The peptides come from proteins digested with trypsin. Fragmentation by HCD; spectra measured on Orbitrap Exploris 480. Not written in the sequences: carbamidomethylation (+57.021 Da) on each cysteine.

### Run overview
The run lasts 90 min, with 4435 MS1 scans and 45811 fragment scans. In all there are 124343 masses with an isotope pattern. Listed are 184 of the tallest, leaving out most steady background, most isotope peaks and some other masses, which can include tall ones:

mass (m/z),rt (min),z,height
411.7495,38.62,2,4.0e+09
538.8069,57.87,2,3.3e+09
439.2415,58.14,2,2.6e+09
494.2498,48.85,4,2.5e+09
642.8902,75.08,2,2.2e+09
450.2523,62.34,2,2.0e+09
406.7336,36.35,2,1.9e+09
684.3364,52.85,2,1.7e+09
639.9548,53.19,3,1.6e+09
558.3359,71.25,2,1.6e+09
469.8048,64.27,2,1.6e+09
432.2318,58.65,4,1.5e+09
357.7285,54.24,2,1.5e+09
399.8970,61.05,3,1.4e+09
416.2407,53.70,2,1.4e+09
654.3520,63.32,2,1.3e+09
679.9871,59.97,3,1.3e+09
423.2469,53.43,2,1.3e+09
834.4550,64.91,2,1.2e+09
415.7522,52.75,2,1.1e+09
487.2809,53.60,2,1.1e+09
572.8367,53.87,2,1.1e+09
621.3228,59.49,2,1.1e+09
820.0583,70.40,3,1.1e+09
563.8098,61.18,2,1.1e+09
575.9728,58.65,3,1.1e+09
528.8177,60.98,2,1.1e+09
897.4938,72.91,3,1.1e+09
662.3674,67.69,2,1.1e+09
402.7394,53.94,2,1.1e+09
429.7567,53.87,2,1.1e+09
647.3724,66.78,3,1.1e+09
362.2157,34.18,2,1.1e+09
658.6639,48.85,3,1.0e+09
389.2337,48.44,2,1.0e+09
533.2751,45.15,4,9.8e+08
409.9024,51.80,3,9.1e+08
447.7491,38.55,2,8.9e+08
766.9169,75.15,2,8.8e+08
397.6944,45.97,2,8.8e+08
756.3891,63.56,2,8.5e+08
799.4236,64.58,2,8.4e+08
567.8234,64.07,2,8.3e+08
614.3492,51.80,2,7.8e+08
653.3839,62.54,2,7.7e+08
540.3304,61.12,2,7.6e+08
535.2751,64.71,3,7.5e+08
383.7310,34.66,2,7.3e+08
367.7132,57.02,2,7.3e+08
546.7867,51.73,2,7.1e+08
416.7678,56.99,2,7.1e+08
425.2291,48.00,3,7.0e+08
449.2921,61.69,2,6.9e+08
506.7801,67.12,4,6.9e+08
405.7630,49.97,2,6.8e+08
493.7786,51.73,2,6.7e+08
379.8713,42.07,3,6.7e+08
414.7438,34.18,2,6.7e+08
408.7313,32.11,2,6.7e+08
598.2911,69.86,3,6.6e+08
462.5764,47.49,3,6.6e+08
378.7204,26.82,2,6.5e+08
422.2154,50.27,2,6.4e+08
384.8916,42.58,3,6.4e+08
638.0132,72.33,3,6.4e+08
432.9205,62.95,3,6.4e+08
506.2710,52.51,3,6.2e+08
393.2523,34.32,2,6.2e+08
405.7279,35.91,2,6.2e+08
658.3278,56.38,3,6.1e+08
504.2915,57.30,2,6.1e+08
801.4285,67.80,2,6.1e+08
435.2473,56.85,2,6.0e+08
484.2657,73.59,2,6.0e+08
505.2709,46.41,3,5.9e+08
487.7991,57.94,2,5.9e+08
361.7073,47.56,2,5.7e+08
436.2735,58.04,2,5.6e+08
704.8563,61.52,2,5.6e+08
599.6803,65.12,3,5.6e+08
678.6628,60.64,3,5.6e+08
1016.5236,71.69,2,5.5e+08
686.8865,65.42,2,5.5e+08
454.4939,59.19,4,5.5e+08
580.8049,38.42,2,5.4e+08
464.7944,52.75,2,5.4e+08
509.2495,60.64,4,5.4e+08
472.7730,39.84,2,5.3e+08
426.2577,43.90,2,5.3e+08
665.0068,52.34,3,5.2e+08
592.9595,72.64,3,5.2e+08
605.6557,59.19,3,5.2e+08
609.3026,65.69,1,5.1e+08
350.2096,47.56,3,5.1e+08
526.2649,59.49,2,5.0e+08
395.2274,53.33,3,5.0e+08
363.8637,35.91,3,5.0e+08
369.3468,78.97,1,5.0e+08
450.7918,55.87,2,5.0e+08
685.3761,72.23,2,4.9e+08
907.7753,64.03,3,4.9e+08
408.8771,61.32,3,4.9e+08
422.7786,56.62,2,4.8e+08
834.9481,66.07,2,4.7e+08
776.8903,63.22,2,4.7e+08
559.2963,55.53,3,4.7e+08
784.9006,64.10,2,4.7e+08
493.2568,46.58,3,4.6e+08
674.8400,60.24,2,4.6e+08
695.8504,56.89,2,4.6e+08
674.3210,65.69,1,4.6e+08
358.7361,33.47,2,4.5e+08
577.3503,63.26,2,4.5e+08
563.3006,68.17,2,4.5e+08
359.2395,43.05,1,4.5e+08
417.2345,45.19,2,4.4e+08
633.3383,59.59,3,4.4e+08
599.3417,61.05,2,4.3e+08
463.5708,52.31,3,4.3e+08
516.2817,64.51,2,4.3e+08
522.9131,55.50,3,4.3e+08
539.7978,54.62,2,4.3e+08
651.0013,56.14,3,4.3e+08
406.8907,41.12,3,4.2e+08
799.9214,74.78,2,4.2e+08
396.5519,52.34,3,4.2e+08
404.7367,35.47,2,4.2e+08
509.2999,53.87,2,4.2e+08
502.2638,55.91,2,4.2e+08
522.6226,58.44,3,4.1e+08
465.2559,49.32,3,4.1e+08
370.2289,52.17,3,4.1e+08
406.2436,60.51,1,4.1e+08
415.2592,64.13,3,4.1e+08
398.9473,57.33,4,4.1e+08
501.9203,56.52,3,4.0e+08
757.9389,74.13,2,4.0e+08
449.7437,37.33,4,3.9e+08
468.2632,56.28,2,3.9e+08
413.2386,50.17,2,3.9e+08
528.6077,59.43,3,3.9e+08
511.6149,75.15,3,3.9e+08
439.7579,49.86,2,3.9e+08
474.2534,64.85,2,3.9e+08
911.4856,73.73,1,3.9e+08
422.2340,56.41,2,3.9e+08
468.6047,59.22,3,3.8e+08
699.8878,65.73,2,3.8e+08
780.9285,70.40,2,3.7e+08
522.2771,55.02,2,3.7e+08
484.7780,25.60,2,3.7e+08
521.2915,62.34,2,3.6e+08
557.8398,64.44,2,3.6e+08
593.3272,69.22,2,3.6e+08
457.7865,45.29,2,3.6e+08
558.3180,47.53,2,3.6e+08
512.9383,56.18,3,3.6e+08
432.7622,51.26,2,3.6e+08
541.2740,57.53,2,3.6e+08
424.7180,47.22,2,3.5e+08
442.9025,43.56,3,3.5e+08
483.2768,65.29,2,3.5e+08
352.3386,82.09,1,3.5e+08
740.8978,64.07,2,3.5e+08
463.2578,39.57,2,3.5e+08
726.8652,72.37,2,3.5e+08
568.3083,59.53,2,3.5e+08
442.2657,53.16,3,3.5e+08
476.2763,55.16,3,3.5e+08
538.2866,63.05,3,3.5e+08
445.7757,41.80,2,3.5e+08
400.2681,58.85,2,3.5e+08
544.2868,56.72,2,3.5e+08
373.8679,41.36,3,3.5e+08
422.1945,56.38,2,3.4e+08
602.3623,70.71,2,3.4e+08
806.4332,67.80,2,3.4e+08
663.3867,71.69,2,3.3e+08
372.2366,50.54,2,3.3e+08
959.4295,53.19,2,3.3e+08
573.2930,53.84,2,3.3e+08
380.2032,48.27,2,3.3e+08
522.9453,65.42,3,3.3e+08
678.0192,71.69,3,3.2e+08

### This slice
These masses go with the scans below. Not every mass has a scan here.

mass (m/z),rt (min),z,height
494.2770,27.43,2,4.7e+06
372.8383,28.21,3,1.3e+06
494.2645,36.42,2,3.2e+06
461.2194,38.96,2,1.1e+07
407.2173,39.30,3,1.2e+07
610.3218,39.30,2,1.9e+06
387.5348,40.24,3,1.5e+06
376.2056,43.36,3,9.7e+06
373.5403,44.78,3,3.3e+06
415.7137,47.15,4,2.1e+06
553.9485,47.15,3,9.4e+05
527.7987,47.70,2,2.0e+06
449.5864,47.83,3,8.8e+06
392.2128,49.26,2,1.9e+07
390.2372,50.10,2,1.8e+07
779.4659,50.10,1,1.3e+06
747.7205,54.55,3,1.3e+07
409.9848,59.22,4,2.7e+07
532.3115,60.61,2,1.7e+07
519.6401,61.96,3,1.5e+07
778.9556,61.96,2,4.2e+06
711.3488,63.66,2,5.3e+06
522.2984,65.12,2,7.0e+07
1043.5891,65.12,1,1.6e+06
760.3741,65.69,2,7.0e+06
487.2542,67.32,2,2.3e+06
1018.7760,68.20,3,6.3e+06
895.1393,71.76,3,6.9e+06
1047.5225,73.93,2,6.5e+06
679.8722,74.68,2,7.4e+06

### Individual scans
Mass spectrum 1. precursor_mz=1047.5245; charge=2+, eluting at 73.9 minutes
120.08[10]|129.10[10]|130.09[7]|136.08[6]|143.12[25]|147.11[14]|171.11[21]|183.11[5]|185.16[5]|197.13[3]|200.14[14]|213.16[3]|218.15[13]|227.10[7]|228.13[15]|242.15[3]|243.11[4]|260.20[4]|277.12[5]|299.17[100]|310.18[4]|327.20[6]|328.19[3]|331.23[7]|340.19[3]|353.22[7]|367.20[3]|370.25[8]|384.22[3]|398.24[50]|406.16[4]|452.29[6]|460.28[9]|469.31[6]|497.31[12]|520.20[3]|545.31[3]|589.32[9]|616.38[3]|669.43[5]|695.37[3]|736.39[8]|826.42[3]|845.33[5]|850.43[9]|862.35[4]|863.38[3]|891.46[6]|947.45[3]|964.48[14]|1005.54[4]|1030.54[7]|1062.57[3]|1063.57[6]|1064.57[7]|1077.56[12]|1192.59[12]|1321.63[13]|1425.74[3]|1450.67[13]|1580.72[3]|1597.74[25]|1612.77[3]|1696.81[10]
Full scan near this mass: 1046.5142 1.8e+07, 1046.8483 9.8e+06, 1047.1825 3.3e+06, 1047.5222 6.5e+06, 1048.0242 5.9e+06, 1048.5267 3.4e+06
Possible identities: {"GIQVVFEEDLNNFEEIAK": 0.99}
Identified fragments: 147.11 is y1, 218.15 is y2, 331.23 is y3, 460.28 is y4, 589.32 is y5, 736.39 is y6, 850.43 is y7, 964.48 is y8, 1077.56 is y9, 1192.59 is y10, 1321.63 is y11, 1450.67 is y12, 1597.74 is y13, 1696.81 is y14, 171.11 is b2, 299.17 is b3, 398.24 is b4, 497.31 is b5, 129.10 is y1-H2O, 130.09 is y1-NH3, 200.14 is y2-H2O, 947.45 is y8-NH3, 1580.72 is y13-NH3, 143.12 is a2, 370.25 is a4, 469.31 is a5, 228.13 is QV internal, 242.15 is IQ internal, 277.12 is FE internal, 327.20 is QVV internal, 406.16 is FEE internal, 520.20 is NFEE internal, 120.08 is imm. F

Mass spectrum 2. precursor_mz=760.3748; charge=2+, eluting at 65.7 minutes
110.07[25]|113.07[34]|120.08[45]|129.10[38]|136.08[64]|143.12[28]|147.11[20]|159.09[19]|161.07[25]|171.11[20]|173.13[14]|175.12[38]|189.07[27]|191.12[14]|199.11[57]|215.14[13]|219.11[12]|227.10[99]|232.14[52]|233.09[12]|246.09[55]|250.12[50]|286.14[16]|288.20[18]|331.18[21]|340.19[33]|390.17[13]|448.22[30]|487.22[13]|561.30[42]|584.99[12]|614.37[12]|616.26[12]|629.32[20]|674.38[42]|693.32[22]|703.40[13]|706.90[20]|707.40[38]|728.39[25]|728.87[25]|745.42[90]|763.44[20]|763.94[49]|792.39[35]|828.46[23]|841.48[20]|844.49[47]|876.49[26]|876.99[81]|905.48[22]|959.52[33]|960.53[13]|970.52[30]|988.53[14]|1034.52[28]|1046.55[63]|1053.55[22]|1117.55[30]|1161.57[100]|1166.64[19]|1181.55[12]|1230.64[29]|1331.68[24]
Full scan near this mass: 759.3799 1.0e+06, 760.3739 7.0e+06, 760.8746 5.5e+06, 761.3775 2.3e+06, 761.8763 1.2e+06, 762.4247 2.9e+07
Possible identities: {"GMGLDSDVALLTDGR": 0.99}
Identified fragments: 175.12 is y1, 232.14 is y2, 448.22 is y4, 561.30 is y5, 674.38 is y6, 745.42 is y7, 844.49 is y8, 959.52 is y9, 1046.55 is y10, 1161.57 is y11, 1331.68 is y13, 189.07 is b2, 246.09 is b3, 728.39 is y7-NH3, 629.32 is y12-NH3^2, 161.07 is a2, 286.14 is GLD internal

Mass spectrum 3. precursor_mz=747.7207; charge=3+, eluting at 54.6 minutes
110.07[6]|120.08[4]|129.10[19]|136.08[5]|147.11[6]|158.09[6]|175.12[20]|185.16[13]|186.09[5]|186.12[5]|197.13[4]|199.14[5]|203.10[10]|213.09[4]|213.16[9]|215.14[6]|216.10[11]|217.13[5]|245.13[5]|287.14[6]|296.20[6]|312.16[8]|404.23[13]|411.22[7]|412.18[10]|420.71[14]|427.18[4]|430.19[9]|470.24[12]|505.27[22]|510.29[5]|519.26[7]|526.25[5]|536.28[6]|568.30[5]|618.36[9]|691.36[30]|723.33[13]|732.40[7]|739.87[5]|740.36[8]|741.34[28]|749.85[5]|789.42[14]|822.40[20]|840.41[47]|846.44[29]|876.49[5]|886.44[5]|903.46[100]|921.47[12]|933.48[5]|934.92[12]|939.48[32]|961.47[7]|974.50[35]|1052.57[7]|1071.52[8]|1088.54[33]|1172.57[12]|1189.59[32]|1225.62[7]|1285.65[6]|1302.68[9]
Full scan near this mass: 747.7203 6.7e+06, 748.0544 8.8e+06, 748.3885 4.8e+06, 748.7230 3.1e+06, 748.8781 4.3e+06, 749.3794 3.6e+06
Possible identities: {"EGKDPDVVVITNAGGGNLTGTAR": 0.99}
Identified fragments: 175.12 is y1, 404.23 is y4, 505.27 is y5, 618.36 is y6, 732.40 is y7, 789.42 is y8, 846.44 is y9, 903.46 is y10, 974.50 is y11, 1088.54 is y12, 1189.59 is y13, 1302.68 is y14, 430.19 is b4, 741.34 is b7, 840.41 is b8, 420.71 is b8^2, 939.48 is b9, 470.24 is b9^2, 1052.57 is b10, 158.09 is y1-NH3, 886.44 is y10-NH3, 1071.52 is y12-NH3, 1172.57 is y13-NH3, 1285.65 is y14-NH3, 412.18 is b4-H2O, 723.33 is b7-H2O, 822.40 is b8-H2O, 921.47 is b9-H2O, 568.30 is b11-H2O^2, 185.16 is VI-CO internal, 186.09 is NA internal, 186.12 is GK internal, 197.13 is IT-H2O internal, 199.14 is VV internal, 213.09 is DP internal, 213.16 is VI internal, 215.14 is IT internal, 216.10 is TN internal, 287.14 is TNA internal, 312.16 is PDV internal, 411.22 is PDVV internal, 427.18 is DPDV internal, 510.29 is PDVVV internal

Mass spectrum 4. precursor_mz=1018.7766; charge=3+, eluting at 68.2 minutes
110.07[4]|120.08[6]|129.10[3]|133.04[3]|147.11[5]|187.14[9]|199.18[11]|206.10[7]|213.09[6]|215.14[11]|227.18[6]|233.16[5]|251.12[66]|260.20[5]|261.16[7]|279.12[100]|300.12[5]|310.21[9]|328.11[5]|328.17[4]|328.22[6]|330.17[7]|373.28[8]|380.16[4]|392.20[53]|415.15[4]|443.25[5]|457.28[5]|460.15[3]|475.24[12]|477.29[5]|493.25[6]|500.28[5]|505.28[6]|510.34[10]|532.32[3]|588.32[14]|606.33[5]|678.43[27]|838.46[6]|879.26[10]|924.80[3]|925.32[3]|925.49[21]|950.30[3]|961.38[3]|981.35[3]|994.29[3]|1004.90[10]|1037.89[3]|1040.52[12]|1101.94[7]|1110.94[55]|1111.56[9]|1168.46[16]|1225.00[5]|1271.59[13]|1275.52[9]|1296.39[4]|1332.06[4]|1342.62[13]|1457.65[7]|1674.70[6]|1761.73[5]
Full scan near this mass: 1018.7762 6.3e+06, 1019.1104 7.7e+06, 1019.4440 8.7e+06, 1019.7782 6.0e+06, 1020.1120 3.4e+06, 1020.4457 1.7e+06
Possible identities: {"MFIITIDPDSCSGCDACADSCPAHLLK": 0.99}
Identified fragments: 147.11 is y1, 260.20 is y2, 373.28 is y3, 187.14 is y3^2, 510.34 is y4, 678.43 is y6, 838.46 is y7, 925.49 is y8, 1040.52 is y9, 1111.56 is y10, 1271.59 is y11, 1342.62 is y12, 1457.65 is y13, 1674.70 is y15, 1761.73 is y16, 961.38 is y17^2, 1004.90 is y18^2, 1110.94 is y20^2, 1168.46 is y21^2, 1225.00 is y22^2, 1275.52 is y23^2, 1332.06 is y24^2, 279.12 is b2, 392.20 is b3, 505.28 is b4, 606.33 is b5, 129.10 is y1-H2O, 1101.94 is y20-H2O^2, 588.32 is b5-H2O, 251.12 is a2, 477.29 is a4, 199.18 is II-CO internal, 213.09 is DP internal, 215.14 is IT internal, 227.18 is II internal, 233.16 is FI-CO internal, 261.16 is FI internal, 300.12 is PDS internal, 310.21 is IIT-H2O internal, 328.11 is DPD internal, 328.22 is IIT internal, 330.17 is TID internal, 415.15 is DPDS internal, 443.25 is ITID internal, 460.15 is PDSC internal, 532.32 is PAHLL internal, 110.07 is imm. H, 120.08 is imm. F, 133.04 is imm. C(cam)

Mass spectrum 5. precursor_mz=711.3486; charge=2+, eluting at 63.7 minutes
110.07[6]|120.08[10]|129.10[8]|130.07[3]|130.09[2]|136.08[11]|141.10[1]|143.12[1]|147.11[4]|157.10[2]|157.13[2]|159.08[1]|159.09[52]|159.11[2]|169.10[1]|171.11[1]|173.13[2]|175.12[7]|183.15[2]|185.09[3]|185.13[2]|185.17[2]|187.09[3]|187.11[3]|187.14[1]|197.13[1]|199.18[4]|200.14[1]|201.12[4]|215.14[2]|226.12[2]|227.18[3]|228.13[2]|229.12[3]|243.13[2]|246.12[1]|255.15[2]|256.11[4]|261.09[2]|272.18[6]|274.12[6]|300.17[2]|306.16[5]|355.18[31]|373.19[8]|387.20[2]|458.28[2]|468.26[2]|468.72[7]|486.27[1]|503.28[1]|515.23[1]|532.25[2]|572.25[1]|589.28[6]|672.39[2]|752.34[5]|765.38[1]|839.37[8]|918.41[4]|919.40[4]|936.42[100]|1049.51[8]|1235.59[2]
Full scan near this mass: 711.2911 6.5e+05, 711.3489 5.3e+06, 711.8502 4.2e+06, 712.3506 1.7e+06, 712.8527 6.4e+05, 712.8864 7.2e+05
Possible identities: {"VSWLPSYGPEMR": 0.99}
Identified fragments: 175.12 is y1, 306.16 is y2, 532.25 is y4, 589.28 is y5, 752.34 is y6, 839.37 is y7, 936.42 is y8, 468.72 is y8^2, 1049.51 is y9, 1235.59 is y10, 187.11 is b2, 373.19 is b3, 486.27 is b4, 515.23 is y4-NH3, 572.25 is y5-NH3, 918.41 is y8-H2O, 919.40 is y8-NH3, 169.10 is b2-H2O, 355.18 is b3-H2O, 468.26 is b4-H2O, 159.11 is a2, 458.28 is a4, 157.10 is PS-CO internal, 185.09 is PS internal, 246.12 is SW-CO internal, 256.11 is SW-H2O internal, 261.09 is EM internal, 272.18 is WL-CO internal, 274.12 is SW internal, 300.17 is WL internal, 387.20 is SWL internal, 136.08 is imm. Y, 159.09 is imm. W

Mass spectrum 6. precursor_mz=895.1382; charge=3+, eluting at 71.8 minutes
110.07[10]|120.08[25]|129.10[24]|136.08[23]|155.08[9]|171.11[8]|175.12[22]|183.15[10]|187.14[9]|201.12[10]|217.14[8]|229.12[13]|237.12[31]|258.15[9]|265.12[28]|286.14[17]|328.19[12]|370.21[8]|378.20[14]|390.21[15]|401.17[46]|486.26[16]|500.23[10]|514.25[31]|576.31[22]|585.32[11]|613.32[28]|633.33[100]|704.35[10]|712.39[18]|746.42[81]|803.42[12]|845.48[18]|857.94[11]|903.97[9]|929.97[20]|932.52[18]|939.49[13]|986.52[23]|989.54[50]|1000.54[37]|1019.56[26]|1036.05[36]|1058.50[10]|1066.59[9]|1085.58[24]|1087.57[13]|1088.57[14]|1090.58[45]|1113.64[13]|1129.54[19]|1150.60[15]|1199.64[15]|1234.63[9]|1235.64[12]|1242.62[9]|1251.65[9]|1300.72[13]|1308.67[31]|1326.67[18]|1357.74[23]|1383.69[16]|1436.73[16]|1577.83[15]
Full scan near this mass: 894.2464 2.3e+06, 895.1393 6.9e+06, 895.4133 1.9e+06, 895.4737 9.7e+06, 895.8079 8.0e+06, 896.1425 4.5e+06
Possible identities: {"DGIDLVVIGSHGYGPITGSVLGSVSQR": 0.99}
Identified fragments: 175.12 is y1, 390.21 is y3, 576.31 is y5, 633.33 is y6, 746.42 is y7, 845.48 is y8, 932.52 is y9, 989.54 is y10, 1090.58 is y11, 1300.72 is y13, 1357.74 is y14, 1577.83 is y16, 857.94 is y17^2, 929.97 is y19^2, 986.52 is y20^2, 1036.05 is y21^2, 1085.58 is y22^2, 1199.64 is y24^2, 286.14 is b3, 401.17 is b4, 514.25 is b5, 613.32 is b6, 712.39 is b7, 1326.67 is b13, 1383.69 is b14, 1088.57 is b11-H2O, 258.15 is a3, 486.26 is a5, 585.32 is a6, 155.08 is GP internal, 201.12 is ID-CO internal, 229.12 is ID internal, 328.19 is DLV internal, 110.07 is imm. H, 136.08 is imm. Y
Likely also present: IGIAGAGTMGSGIAQIFAR (2+), giving 171.11 is b2, 1019.56 is y10, 1150.60 is y11, 1251.65 is y12, 1308.67 is y13, 1436.73 is y15

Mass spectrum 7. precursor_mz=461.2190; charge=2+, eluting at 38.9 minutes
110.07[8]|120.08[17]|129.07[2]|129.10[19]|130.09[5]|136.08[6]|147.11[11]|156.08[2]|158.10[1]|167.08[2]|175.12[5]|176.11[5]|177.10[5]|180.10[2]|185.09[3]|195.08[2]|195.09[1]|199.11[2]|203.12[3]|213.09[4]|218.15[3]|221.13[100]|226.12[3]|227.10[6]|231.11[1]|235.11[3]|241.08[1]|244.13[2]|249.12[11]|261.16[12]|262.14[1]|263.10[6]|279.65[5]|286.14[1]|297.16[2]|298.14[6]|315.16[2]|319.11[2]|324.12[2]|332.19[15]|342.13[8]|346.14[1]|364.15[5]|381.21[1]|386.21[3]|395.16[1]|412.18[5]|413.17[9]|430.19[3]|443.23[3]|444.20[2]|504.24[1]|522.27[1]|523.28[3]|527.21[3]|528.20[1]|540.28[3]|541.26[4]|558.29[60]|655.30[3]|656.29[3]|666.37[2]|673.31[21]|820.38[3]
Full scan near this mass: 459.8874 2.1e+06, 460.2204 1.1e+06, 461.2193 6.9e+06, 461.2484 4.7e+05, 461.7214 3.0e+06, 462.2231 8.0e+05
Possible identities: {"TFDPEANK": 0.95}
Identified fragments: 147.11 is y1, 261.16 is y2, 332.19 is y3, 558.29 is y5, 279.65 is y5^2, 673.31 is y6, 820.38 is y7, 249.12 is b2, 364.15 is b3, 129.10 is y1-H2O, 130.09 is y1-NH3, 244.13 is y2-NH3, 315.16 is y3-NH3, 443.23 is y4-H2O, 540.28 is y5-H2O, 541.26 is y5-NH3, 655.30 is y6-H2O, 656.29 is y6-NH3, 231.11 is b2-H2O, 346.14 is b3-H2O, 221.13 is a2, 185.09 is DP-CO internal, 199.11 is PE-CO internal, 213.09 is DP internal, 227.10 is PE internal, 235.11 is FD-CO internal, 263.10 is FD internal, 298.14 is PEA internal, 324.12 is DPE-H2O internal, 342.13 is DPE internal, 412.18 is PEAN internal, 413.17 is DPEA internal, 120.08 is imm. F

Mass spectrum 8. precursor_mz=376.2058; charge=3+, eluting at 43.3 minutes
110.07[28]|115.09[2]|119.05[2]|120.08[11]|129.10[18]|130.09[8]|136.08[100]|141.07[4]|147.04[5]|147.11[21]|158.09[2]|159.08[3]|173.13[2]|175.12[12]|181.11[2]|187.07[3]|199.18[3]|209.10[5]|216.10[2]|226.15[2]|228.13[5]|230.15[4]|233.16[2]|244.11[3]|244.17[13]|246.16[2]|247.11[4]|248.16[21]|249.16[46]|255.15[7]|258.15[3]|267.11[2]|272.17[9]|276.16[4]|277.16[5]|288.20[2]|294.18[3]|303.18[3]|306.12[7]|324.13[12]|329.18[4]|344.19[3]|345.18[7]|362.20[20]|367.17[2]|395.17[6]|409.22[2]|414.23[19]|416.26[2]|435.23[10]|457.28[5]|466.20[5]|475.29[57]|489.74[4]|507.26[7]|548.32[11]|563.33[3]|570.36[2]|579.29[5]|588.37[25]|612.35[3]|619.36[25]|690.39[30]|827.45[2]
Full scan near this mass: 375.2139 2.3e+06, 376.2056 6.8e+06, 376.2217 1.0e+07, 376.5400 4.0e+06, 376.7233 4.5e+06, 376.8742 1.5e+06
Possible identities: {"IGEHAAIYPR": 0.99}
Identified fragments: 175.12 is y1, 272.17 is y2, 435.23 is y3, 548.32 is y4, 619.36 is y5, 690.39 is y6, 827.45 is y7, 414.23 is y7^2, 507.26 is y9^2, 579.29 is b6, 158.09 is y1-NH3, 255.15 is y2-NH3, 159.08 is GE-CO internal, 181.11 is HA-CO internal, 187.07 is GE internal, 209.10 is HA internal, 249.16 is IY-CO internal, 267.11 is EH internal, 277.16 is IY internal, 306.12 is GEH-H2O internal, 324.13 is GEH internal, 395.17 is GEHA internal, 110.07 is imm. H, 136.08 is imm. Y

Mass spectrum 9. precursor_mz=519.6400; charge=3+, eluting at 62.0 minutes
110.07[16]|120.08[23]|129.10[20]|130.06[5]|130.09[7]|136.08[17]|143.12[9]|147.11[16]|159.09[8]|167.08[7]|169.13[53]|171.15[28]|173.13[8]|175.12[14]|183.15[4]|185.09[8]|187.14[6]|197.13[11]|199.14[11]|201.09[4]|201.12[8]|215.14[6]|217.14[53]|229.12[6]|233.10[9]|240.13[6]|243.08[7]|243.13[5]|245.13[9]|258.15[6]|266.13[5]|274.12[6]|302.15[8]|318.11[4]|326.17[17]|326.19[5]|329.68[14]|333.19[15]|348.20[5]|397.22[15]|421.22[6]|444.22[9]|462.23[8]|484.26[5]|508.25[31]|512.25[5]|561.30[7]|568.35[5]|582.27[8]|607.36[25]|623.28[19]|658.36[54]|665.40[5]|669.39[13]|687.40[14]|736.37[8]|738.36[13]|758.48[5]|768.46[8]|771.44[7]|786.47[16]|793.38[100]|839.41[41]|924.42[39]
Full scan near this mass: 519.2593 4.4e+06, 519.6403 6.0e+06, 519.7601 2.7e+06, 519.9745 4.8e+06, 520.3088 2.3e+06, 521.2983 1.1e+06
Possible identities: {"KVSIGTTVIPVEWK": 0.99}
Identified fragments: 147.11 is y1, 333.19 is y2, 462.23 is y3, 561.30 is y4, 658.36 is y5, 329.68 is y5^2, 771.44 is y6, 687.40 is b7, 786.47 is b8, 129.10 is y1-H2O, 130.09 is y1-NH3, 444.22 is y3-H2O, 568.35 is b6-H2O, 669.39 is b7-H2O, 768.46 is b8-H2O, 758.48 is a8, 240.13 is SIG-H2O internal, 258.15 is SIG internal, 326.17 is PVE internal, 512.25 is PVEW internal, 159.09 is imm. W

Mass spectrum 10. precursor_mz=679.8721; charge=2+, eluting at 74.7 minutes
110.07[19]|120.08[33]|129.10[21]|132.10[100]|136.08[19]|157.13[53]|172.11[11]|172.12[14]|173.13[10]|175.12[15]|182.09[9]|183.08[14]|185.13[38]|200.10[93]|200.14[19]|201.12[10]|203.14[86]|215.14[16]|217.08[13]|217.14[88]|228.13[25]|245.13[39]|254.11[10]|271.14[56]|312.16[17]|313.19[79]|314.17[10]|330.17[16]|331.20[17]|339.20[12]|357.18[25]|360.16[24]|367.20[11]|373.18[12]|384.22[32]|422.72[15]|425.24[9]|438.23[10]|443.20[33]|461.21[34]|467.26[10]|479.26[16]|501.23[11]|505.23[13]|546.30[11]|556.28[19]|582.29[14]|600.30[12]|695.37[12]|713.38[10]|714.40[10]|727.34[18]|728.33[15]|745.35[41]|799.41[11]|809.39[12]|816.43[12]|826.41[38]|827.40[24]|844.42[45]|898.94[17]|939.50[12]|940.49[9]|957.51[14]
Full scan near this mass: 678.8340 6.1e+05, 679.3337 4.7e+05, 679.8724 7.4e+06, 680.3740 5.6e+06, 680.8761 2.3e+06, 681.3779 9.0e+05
Possible identities: {"MLDTINGVLAQAI": 0.99}
Identified fragments: 132.10 is y1, 203.14 is y2, 331.20 is y3, 245.13 is b2, 360.16 is b3, 461.21 is b4, 745.35 is b7, 844.42 is b8, 957.51 is b9, 185.13 is y2-H2O, 313.19 is y3-H2O, 314.17 is y3-NH3, 384.22 is y4-H2O, 443.20 is b4-H2O, 556.28 is b5-H2O, 727.34 is b7-H2O, 728.33 is b7-NH3, 826.41 is b8-H2O, 827.40 is b8-NH3, 939.50 is b9-H2O, 940.49 is b9-NH3, 217.14 is a2, 816.43 is a8, 172.11 is AQ-CO internal, 200.10 is AQ internal, 200.14 is IN-CO internal, 215.14 is TI internal, 217.08 is DT internal, 228.13 is IN internal, 271.14 is NGV internal, 312.16 is LDT-H2O internal, 330.17 is LDT internal

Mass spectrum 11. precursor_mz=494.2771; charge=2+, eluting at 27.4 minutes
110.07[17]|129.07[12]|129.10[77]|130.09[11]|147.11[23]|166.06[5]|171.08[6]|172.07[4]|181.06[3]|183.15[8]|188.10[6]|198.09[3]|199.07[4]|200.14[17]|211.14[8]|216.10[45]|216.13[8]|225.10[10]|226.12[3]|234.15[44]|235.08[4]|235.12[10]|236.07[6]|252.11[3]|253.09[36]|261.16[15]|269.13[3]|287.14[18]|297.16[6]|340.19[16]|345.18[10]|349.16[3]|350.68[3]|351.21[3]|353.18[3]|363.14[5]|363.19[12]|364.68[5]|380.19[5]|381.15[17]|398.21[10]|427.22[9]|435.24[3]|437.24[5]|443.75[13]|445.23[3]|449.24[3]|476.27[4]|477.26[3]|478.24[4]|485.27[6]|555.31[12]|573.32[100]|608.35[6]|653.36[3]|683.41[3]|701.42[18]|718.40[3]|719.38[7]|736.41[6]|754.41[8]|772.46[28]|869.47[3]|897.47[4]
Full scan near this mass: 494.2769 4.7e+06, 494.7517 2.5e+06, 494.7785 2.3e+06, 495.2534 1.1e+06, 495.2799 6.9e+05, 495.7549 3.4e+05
Possible identities: {"TNAKPIESK": 0.99}
Identified fragments: 147.11 is y1, 234.15 is y2, 363.19 is y3, 476.27 is y4, 573.32 is y5, 701.42 is y6, 351.21 is y6^2, 772.46 is y7, 443.75 is y8^2, 216.10 is b2, 287.14 is b3, 754.41 is b7, 129.10 is y1-H2O, 130.09 is y1-NH3, 216.13 is y2-H2O, 345.18 is y3-H2O, 555.31 is y5-H2O, 683.41 is y6-H2O, 869.47 is y8-NH3, 435.24 is y8-NH3^2, 198.09 is b2-H2O, 199.07 is b2-NH3, 269.13 is b3-H2O, 188.10 is a2, 485.27 is p-H2O^2, 183.15 is PI-CO internal, 200.14 is AK internal, 211.14 is PI internal, 340.19 is PIE internal, 427.22 is PIES internal
Likely also present: DHQLPHNK (2+), giving 253.09 is b2, 261.16 is y2, 381.15 is b3, 398.21 is y3, 608.35 is y5, 736.41 is y6

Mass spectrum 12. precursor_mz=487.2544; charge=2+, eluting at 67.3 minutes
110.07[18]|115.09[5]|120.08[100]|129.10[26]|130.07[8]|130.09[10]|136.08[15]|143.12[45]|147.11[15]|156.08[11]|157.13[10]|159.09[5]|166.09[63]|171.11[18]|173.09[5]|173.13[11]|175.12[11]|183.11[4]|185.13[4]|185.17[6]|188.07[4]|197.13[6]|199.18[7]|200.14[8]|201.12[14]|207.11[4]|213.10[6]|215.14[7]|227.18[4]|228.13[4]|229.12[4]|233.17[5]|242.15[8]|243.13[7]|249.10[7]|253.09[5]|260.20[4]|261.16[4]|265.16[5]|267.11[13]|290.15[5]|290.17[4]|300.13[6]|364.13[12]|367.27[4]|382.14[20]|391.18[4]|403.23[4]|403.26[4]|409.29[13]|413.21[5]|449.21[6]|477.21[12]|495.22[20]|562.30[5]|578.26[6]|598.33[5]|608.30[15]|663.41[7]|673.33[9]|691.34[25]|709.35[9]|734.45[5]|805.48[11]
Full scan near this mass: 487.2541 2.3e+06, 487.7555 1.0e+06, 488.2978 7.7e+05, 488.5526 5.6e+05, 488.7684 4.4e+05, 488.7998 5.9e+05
Possible identities: {"EHDLLTVF": 0.99}
Identified fragments: 166.09 is y1, 265.16 is y2, 267.11 is b2, 382.14 is b3, 495.22 is b4, 608.30 is b5, 709.35 is b6, 249.10 is b2-H2O, 364.13 is b3-H2O, 477.21 is b4-H2O, 691.34 is b6-H2O, 173.13 is TV-CO internal, 183.11 is TV-H2O internal, 197.13 is LT-H2O internal, 199.18 is LL-CO internal, 201.12 is TV internal, 215.14 is LT internal, 227.18 is LL internal, 229.12 is DL internal, 253.09 is HD internal, 110.07 is imm. H, 120.08 is imm. F

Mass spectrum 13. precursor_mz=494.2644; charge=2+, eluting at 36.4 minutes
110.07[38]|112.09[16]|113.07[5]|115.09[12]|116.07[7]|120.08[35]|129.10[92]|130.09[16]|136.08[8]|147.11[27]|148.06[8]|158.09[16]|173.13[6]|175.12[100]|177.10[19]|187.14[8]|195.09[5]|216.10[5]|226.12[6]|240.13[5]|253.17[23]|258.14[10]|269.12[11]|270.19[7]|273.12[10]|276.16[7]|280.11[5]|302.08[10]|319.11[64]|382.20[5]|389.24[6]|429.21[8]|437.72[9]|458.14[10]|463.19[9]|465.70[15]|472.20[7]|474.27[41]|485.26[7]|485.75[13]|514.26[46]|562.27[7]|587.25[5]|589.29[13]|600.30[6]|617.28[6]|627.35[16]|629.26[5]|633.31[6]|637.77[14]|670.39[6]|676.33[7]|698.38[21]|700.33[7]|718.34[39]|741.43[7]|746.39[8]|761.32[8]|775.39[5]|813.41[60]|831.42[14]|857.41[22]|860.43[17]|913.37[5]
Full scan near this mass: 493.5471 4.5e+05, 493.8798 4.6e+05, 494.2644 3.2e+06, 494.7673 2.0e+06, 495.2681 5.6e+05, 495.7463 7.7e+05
Possible identities: {"IREDLADR": 0.99}
Identified fragments: 175.12 is y1, 474.27 is y4, 589.29 is y5, 718.34 is y6, 437.72 is y7^2, 270.19 is b2, 514.26 is b4, 627.35 is b5, 698.38 is b6, 813.41 is b7, 158.09 is y1-NH3, 273.12 is y2-NH3, 700.33 is y6-H2O, 857.41 is y7-NH3, 429.21 is y7-NH3^2, 253.17 is b2-NH3, 670.39 is a6, 485.26 is p-H2O^2, 485.75 is p-NH3^2, 112.09 is imm. R-NH3

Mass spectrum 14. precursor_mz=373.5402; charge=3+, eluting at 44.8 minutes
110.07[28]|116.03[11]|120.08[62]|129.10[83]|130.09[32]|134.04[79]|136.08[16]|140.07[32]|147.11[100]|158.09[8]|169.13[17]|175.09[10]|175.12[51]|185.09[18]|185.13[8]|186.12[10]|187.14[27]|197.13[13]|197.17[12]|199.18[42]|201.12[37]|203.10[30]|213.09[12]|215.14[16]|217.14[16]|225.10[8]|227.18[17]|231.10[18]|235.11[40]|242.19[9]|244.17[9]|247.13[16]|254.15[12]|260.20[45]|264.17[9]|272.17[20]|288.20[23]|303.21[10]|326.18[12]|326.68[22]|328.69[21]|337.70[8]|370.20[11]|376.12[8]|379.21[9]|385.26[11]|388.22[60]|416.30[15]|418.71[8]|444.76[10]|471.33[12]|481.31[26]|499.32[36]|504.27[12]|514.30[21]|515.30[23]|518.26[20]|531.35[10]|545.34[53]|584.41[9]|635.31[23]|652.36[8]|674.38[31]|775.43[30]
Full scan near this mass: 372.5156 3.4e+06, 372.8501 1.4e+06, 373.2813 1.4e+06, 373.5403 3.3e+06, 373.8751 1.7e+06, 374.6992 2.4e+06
Possible identities: {"ETITEELKR": 0.99}
Identified fragments: 175.12 is y1, 303.21 is y2, 416.30 is y3, 545.34 is y4, 674.38 is y5, 337.70 is y5^2, 775.43 is y6, 388.22 is y6^2, 444.76 is y7^2, 231.10 is b2, 158.09 is y1-NH3, 264.17 is y4-H2O^2, 328.69 is y5-H2O^2, 379.21 is y6-H2O^2, 213.09 is b2-H2O, 203.10 is a2

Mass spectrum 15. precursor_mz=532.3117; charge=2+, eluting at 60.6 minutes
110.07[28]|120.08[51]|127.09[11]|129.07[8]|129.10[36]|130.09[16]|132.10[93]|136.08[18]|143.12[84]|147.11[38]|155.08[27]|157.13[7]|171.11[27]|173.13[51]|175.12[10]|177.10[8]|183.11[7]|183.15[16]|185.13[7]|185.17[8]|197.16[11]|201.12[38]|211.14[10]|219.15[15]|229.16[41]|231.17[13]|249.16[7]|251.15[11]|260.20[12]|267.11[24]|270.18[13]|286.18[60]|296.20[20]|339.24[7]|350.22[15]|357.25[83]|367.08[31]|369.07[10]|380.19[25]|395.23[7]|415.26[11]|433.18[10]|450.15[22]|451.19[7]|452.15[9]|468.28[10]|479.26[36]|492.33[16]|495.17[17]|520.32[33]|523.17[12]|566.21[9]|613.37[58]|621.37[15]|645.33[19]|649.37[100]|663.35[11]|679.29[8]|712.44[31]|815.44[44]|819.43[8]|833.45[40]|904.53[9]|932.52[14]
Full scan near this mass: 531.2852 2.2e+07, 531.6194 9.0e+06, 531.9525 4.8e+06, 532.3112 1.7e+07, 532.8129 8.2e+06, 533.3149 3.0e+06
Possible identities: {"GIVLHEPSVL": 0.99}
Identified fragments: 132.10 is y1, 231.17 is y2, 415.26 is y4, 171.11 is b2, 270.18 is b3, 520.32 is b5, 649.37 is b6, 833.45 is b8, 932.52 is b9, 663.35 is y6-H2O, 815.44 is b8-H2O, 143.12 is a2, 492.33 is a5, 621.37 is a6, 904.53 is a9, 350.22 is VLH internal, 380.19 is LHE internal, 451.19 is HEPS internal, 479.26 is VLHE internal, 110.07 is imm. H

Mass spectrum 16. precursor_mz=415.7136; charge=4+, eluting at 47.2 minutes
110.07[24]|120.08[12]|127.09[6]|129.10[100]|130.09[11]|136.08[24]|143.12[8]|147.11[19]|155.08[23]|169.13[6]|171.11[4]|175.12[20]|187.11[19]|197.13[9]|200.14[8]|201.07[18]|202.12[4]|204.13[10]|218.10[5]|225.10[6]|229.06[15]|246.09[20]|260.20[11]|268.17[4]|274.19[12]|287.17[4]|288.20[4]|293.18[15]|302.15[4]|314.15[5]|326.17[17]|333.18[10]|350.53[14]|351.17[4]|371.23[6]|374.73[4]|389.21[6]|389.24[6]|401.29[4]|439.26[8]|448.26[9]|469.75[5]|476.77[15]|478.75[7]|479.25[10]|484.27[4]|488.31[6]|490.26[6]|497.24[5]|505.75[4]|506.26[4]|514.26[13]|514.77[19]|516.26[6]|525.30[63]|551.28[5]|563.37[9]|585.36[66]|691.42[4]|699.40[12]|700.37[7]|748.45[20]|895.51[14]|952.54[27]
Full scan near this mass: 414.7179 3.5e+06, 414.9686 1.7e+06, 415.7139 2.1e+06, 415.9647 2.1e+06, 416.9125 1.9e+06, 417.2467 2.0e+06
Possible identities: {"PGIYGAYHHITVM(+15.99)GK": 0.95}
Identified fragments: 147.11 is y1, 204.13 is y2, 351.17 is y3, 551.28 is y5, 469.75 is y8^2, 155.08 is b2, 268.17 is b3, 129.10 is y1-H2O, 130.09 is y1-NH3, 187.11 is y2-NH3, 287.17 is y3-CH4SO, 127.09 is a2, 110.07 is imm. H, 136.08 is imm. Y

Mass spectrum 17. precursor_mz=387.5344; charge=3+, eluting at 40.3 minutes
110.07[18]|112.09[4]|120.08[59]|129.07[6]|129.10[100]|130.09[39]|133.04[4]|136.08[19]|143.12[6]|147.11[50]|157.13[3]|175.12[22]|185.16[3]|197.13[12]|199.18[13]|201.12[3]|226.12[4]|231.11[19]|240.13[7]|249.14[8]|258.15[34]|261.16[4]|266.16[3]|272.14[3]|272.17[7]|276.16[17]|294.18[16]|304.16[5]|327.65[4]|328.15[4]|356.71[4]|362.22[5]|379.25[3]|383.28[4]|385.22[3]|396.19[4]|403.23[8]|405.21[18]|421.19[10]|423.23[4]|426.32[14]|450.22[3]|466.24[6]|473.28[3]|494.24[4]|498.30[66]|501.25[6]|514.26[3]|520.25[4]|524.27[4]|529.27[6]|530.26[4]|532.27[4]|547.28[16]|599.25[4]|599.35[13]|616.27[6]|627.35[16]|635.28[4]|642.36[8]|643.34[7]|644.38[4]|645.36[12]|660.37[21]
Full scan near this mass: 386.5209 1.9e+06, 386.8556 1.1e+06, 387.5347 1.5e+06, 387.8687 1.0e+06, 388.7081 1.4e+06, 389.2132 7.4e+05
Possible identities: {"KHIFDVCNK": 0.95}
Identified fragments: 147.11 is y1, 261.16 is y2, 421.19 is y3, 520.25 is y4, 635.28 is y5, 266.16 is b2, 379.25 is b3, 129.10 is y1-H2O, 130.09 is y1-NH3, 249.14 is b2-NH3, 362.22 is b3-NH3, 110.07 is imm. H, 120.08 is imm. F, 133.04 is imm. C(cam)

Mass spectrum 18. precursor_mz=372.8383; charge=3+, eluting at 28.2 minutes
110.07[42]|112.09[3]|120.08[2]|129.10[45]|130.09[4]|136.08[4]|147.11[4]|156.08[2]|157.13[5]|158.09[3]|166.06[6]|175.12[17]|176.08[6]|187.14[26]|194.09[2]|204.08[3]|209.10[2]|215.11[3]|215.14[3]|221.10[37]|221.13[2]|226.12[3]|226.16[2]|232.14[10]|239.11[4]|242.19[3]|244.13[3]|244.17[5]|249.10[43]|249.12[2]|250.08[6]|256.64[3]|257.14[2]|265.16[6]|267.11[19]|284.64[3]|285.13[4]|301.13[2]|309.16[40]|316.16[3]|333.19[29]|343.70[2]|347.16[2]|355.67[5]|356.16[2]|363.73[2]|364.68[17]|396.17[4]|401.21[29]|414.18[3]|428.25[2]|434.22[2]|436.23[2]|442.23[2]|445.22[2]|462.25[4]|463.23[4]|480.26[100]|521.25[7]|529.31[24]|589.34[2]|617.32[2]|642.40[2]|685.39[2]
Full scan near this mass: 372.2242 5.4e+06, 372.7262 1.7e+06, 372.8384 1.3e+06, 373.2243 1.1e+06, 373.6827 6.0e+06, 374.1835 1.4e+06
Possible identities: none found

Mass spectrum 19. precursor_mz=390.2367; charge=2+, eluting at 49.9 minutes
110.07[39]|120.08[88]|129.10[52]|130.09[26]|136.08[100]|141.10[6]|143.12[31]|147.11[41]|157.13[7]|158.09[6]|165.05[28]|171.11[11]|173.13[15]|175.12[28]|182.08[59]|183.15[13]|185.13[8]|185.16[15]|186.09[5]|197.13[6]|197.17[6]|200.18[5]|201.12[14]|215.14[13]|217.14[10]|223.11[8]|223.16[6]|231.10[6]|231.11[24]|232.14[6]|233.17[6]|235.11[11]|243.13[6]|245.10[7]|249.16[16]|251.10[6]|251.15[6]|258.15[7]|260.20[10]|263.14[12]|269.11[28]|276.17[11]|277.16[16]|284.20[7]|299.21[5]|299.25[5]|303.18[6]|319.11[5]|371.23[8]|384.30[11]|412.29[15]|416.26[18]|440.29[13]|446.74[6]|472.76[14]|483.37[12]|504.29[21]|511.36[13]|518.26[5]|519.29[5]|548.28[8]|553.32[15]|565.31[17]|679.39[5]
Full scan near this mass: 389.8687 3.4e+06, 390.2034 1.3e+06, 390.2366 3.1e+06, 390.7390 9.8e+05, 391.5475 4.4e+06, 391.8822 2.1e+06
Possible identities: {"KVAIVSY": 0.95}
Identified fragments: 182.08 is y1, 269.11 is y2, 299.21 is b3, 412.29 is b4, 511.36 is b5, 251.10 is y2-H2O, 200.18 is a2, 384.30 is a4, 483.37 is a5, 284.20 is VAI internal, 136.08 is imm. Y

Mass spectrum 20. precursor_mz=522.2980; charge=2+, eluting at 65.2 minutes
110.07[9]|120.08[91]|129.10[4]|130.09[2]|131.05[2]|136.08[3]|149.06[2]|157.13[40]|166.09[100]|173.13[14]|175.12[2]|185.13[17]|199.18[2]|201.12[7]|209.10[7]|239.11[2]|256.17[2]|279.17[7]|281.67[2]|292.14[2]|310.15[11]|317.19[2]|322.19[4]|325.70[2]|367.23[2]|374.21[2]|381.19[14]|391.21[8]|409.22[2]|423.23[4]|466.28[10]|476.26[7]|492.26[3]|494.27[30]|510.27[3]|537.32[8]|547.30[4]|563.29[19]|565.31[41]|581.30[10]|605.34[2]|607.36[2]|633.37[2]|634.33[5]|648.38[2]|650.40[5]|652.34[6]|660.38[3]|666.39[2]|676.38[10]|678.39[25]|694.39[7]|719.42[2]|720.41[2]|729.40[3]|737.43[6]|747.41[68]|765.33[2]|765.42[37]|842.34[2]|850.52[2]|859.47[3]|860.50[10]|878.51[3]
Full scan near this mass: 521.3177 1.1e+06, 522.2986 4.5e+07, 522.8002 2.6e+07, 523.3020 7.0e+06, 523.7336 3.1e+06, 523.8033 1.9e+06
Possible identities: {"ALATHALSIF": 0.98}
Identified fragments: 166.09 is y1, 279.17 is y2, 859.47 is y8, 185.13 is b2, 256.17 is b3, 494.27 is b5, 565.31 is b6, 678.39 is b7, 765.42 is b8, 878.51 is b9, 476.26 is b5-H2O, 547.30 is b6-H2O, 660.38 is b7-H2O, 747.41 is b8-H2O, 374.21 is b8-H2O^2, 860.50 is b9-H2O, 157.13 is a2, 466.28 is a5, 537.32 is a6, 650.40 is a7, 737.43 is a8, 850.52 is a9, 173.13 is LS-CO internal, 201.12 is LS internal, 209.10 is HA internal, 239.11 is TH internal, 292.14 is ATH-H2O internal, 310.15 is ATH internal, 322.19 is HAL internal, 381.19 is ATHA internal, 409.22 is HALS internal, 423.23 is LATH internal, 110.07 is imm. H, 120.08 is imm. F

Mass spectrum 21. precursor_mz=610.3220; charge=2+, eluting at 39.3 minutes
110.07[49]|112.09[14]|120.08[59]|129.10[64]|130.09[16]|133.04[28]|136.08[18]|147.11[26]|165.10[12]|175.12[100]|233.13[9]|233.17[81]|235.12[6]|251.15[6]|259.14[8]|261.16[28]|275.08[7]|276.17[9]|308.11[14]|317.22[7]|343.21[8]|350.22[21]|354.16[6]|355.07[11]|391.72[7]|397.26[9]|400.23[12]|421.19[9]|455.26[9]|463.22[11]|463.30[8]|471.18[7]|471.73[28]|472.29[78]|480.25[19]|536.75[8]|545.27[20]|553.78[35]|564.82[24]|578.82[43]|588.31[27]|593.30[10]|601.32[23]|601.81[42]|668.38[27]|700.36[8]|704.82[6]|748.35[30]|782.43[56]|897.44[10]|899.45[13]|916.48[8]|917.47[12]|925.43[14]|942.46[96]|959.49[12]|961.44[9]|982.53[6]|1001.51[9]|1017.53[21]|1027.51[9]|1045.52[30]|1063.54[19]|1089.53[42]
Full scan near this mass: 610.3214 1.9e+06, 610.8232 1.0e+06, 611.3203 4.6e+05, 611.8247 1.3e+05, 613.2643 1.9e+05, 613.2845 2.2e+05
Possible identities: {"IFCNGRPVTR": 0.99}
Identified fragments: 175.12 is y1, 276.17 is y2, 472.29 is y4, 343.21 is y6^2, 400.23 is y7^2, 959.49 is y8, 480.25 is y8^2, 553.78 is y9^2, 261.16 is b2, 421.19 is b3, 748.35 is b6, 1045.52 is b9, 259.14 is y2-NH3, 455.26 is y4-NH3, 668.38 is y6-NH3, 782.43 is y7-NH3, 391.72 is y7-NH3^2, 942.46 is y8-NH3, 471.73 is y8-NH3^2, 1089.53 is y9-NH3, 545.27 is y9-NH3^2, 1027.51 is b9-H2O, 233.17 is a2, 1017.53 is a9, 601.32 is p-H2O^2, 601.81 is p-NH3^2, 275.08 is CN internal, 308.11 is FC internal, 112.09 is imm. R-NH3, 120.08 is imm. F, 133.04 is imm. C(cam)

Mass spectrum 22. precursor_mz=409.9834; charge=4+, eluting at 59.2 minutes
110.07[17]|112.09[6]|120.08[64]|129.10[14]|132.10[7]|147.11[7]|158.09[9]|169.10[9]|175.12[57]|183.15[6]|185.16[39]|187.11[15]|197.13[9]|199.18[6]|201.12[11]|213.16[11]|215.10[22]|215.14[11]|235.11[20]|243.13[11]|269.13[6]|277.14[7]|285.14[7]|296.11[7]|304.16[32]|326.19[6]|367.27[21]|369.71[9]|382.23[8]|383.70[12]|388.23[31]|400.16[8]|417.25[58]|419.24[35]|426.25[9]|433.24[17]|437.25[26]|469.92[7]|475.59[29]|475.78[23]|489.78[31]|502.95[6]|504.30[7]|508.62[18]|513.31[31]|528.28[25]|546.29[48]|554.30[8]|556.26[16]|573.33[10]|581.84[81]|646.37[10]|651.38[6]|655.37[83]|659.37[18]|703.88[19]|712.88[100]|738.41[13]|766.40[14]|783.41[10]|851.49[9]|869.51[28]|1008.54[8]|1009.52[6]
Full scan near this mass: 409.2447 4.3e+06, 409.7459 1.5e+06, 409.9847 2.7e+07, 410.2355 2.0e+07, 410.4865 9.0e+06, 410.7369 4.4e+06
Possible identities: {"IVDFHRPLLELER": 0.99}
Identified fragments: 175.12 is y1, 304.16 is y2, 417.25 is y3, 546.29 is y4, 659.37 is y5, 869.51 is y7, 513.31 is y8^2, 581.84 is y9^2, 388.23 is y9^3, 655.37 is y10^2, 437.25 is y10^3, 712.88 is y11^2, 475.59 is y11^3, 508.62 is y12^3, 213.16 is b2, 433.24 is b7^2, 489.78 is b8^2, 158.09 is y1-NH3, 528.28 is y4-H2O, 851.49 is y7-H2O, 426.25 is y7-H2O^2, 504.30 is y8-H2O^2, 646.37 is y10-H2O^2, 703.88 is y11-H2O^2, 185.16 is a2, 187.11 is VD-CO internal, 215.10 is VD internal, 215.14 is LE-CO internal, 243.13 is LE internal, 285.14 is FH internal, 400.16 is DFH internal, 556.26 is DFHR internal, 110.07 is imm. H, 112.09 is imm. R-NH3, 120.08 is imm. F

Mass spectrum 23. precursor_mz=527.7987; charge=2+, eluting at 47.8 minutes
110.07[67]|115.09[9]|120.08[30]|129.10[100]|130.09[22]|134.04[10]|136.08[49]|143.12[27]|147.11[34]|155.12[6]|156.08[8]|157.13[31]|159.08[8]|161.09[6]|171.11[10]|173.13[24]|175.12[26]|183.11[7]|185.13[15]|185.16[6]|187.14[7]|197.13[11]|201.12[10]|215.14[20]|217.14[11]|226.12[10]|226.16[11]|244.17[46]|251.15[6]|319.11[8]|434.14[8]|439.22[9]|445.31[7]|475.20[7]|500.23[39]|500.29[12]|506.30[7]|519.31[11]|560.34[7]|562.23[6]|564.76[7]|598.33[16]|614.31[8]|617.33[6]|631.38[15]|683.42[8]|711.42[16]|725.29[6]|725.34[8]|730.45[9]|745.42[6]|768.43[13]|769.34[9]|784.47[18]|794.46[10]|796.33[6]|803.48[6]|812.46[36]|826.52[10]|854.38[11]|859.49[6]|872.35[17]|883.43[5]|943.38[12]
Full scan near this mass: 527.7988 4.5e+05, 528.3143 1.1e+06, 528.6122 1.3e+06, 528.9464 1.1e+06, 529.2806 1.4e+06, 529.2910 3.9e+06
Possible identities: {"EITSLLHKN": 0.40, "another sequence or form": 0.60}
Identified fragments: 711.42 is y6, 812.46 is y7, 794.46 is y7-H2O, 215.14 is a2, 110.07 is imm. H

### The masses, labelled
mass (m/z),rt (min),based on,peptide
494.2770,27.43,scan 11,TNAKPIESK
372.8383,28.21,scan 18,not assigned
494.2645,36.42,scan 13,IREDLADR
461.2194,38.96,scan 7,TFDPEANK
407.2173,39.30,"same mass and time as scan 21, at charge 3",IFCNGRPVTR
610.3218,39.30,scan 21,IFCNGRPVTR
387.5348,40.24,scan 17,KHIFDVCNK
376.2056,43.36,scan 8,IGEHAAIYPR
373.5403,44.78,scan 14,ETITEELKR
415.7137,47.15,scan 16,PGIYGAYHHITVM(+15.99)GK
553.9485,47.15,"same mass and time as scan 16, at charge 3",PGIYGAYHHITVM(+15.99)GK
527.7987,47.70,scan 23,EITSLLHKN (only a guess)
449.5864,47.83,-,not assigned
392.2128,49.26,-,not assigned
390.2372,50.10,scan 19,KVAIVSY
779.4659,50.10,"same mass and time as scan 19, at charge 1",KVAIVSY
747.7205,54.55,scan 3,EGKDPDVVVITNAGGGNLTGTAR
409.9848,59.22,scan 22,IVDFHRPLLELER
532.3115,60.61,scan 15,GIVLHEPSVL
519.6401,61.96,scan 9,KVSIGTTVIPVEWK
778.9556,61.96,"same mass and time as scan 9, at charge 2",KVSIGTTVIPVEWK
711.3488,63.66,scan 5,VSWLPSYGPEMR
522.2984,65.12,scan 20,ALATHALSIF
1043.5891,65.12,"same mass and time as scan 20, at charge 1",ALATHALSIF
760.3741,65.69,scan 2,GMGLDSDVALLTDGR
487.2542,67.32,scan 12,EHDLLTVF
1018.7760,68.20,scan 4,MFIITIDPDSCSGCDACADSCPAHLLK
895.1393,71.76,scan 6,DGIDLVVIGSHGYGPITGSVLGSVSQR
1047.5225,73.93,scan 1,GIQVVFEEDLNNFEEIAK
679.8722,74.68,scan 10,MLDTINGVLAQAI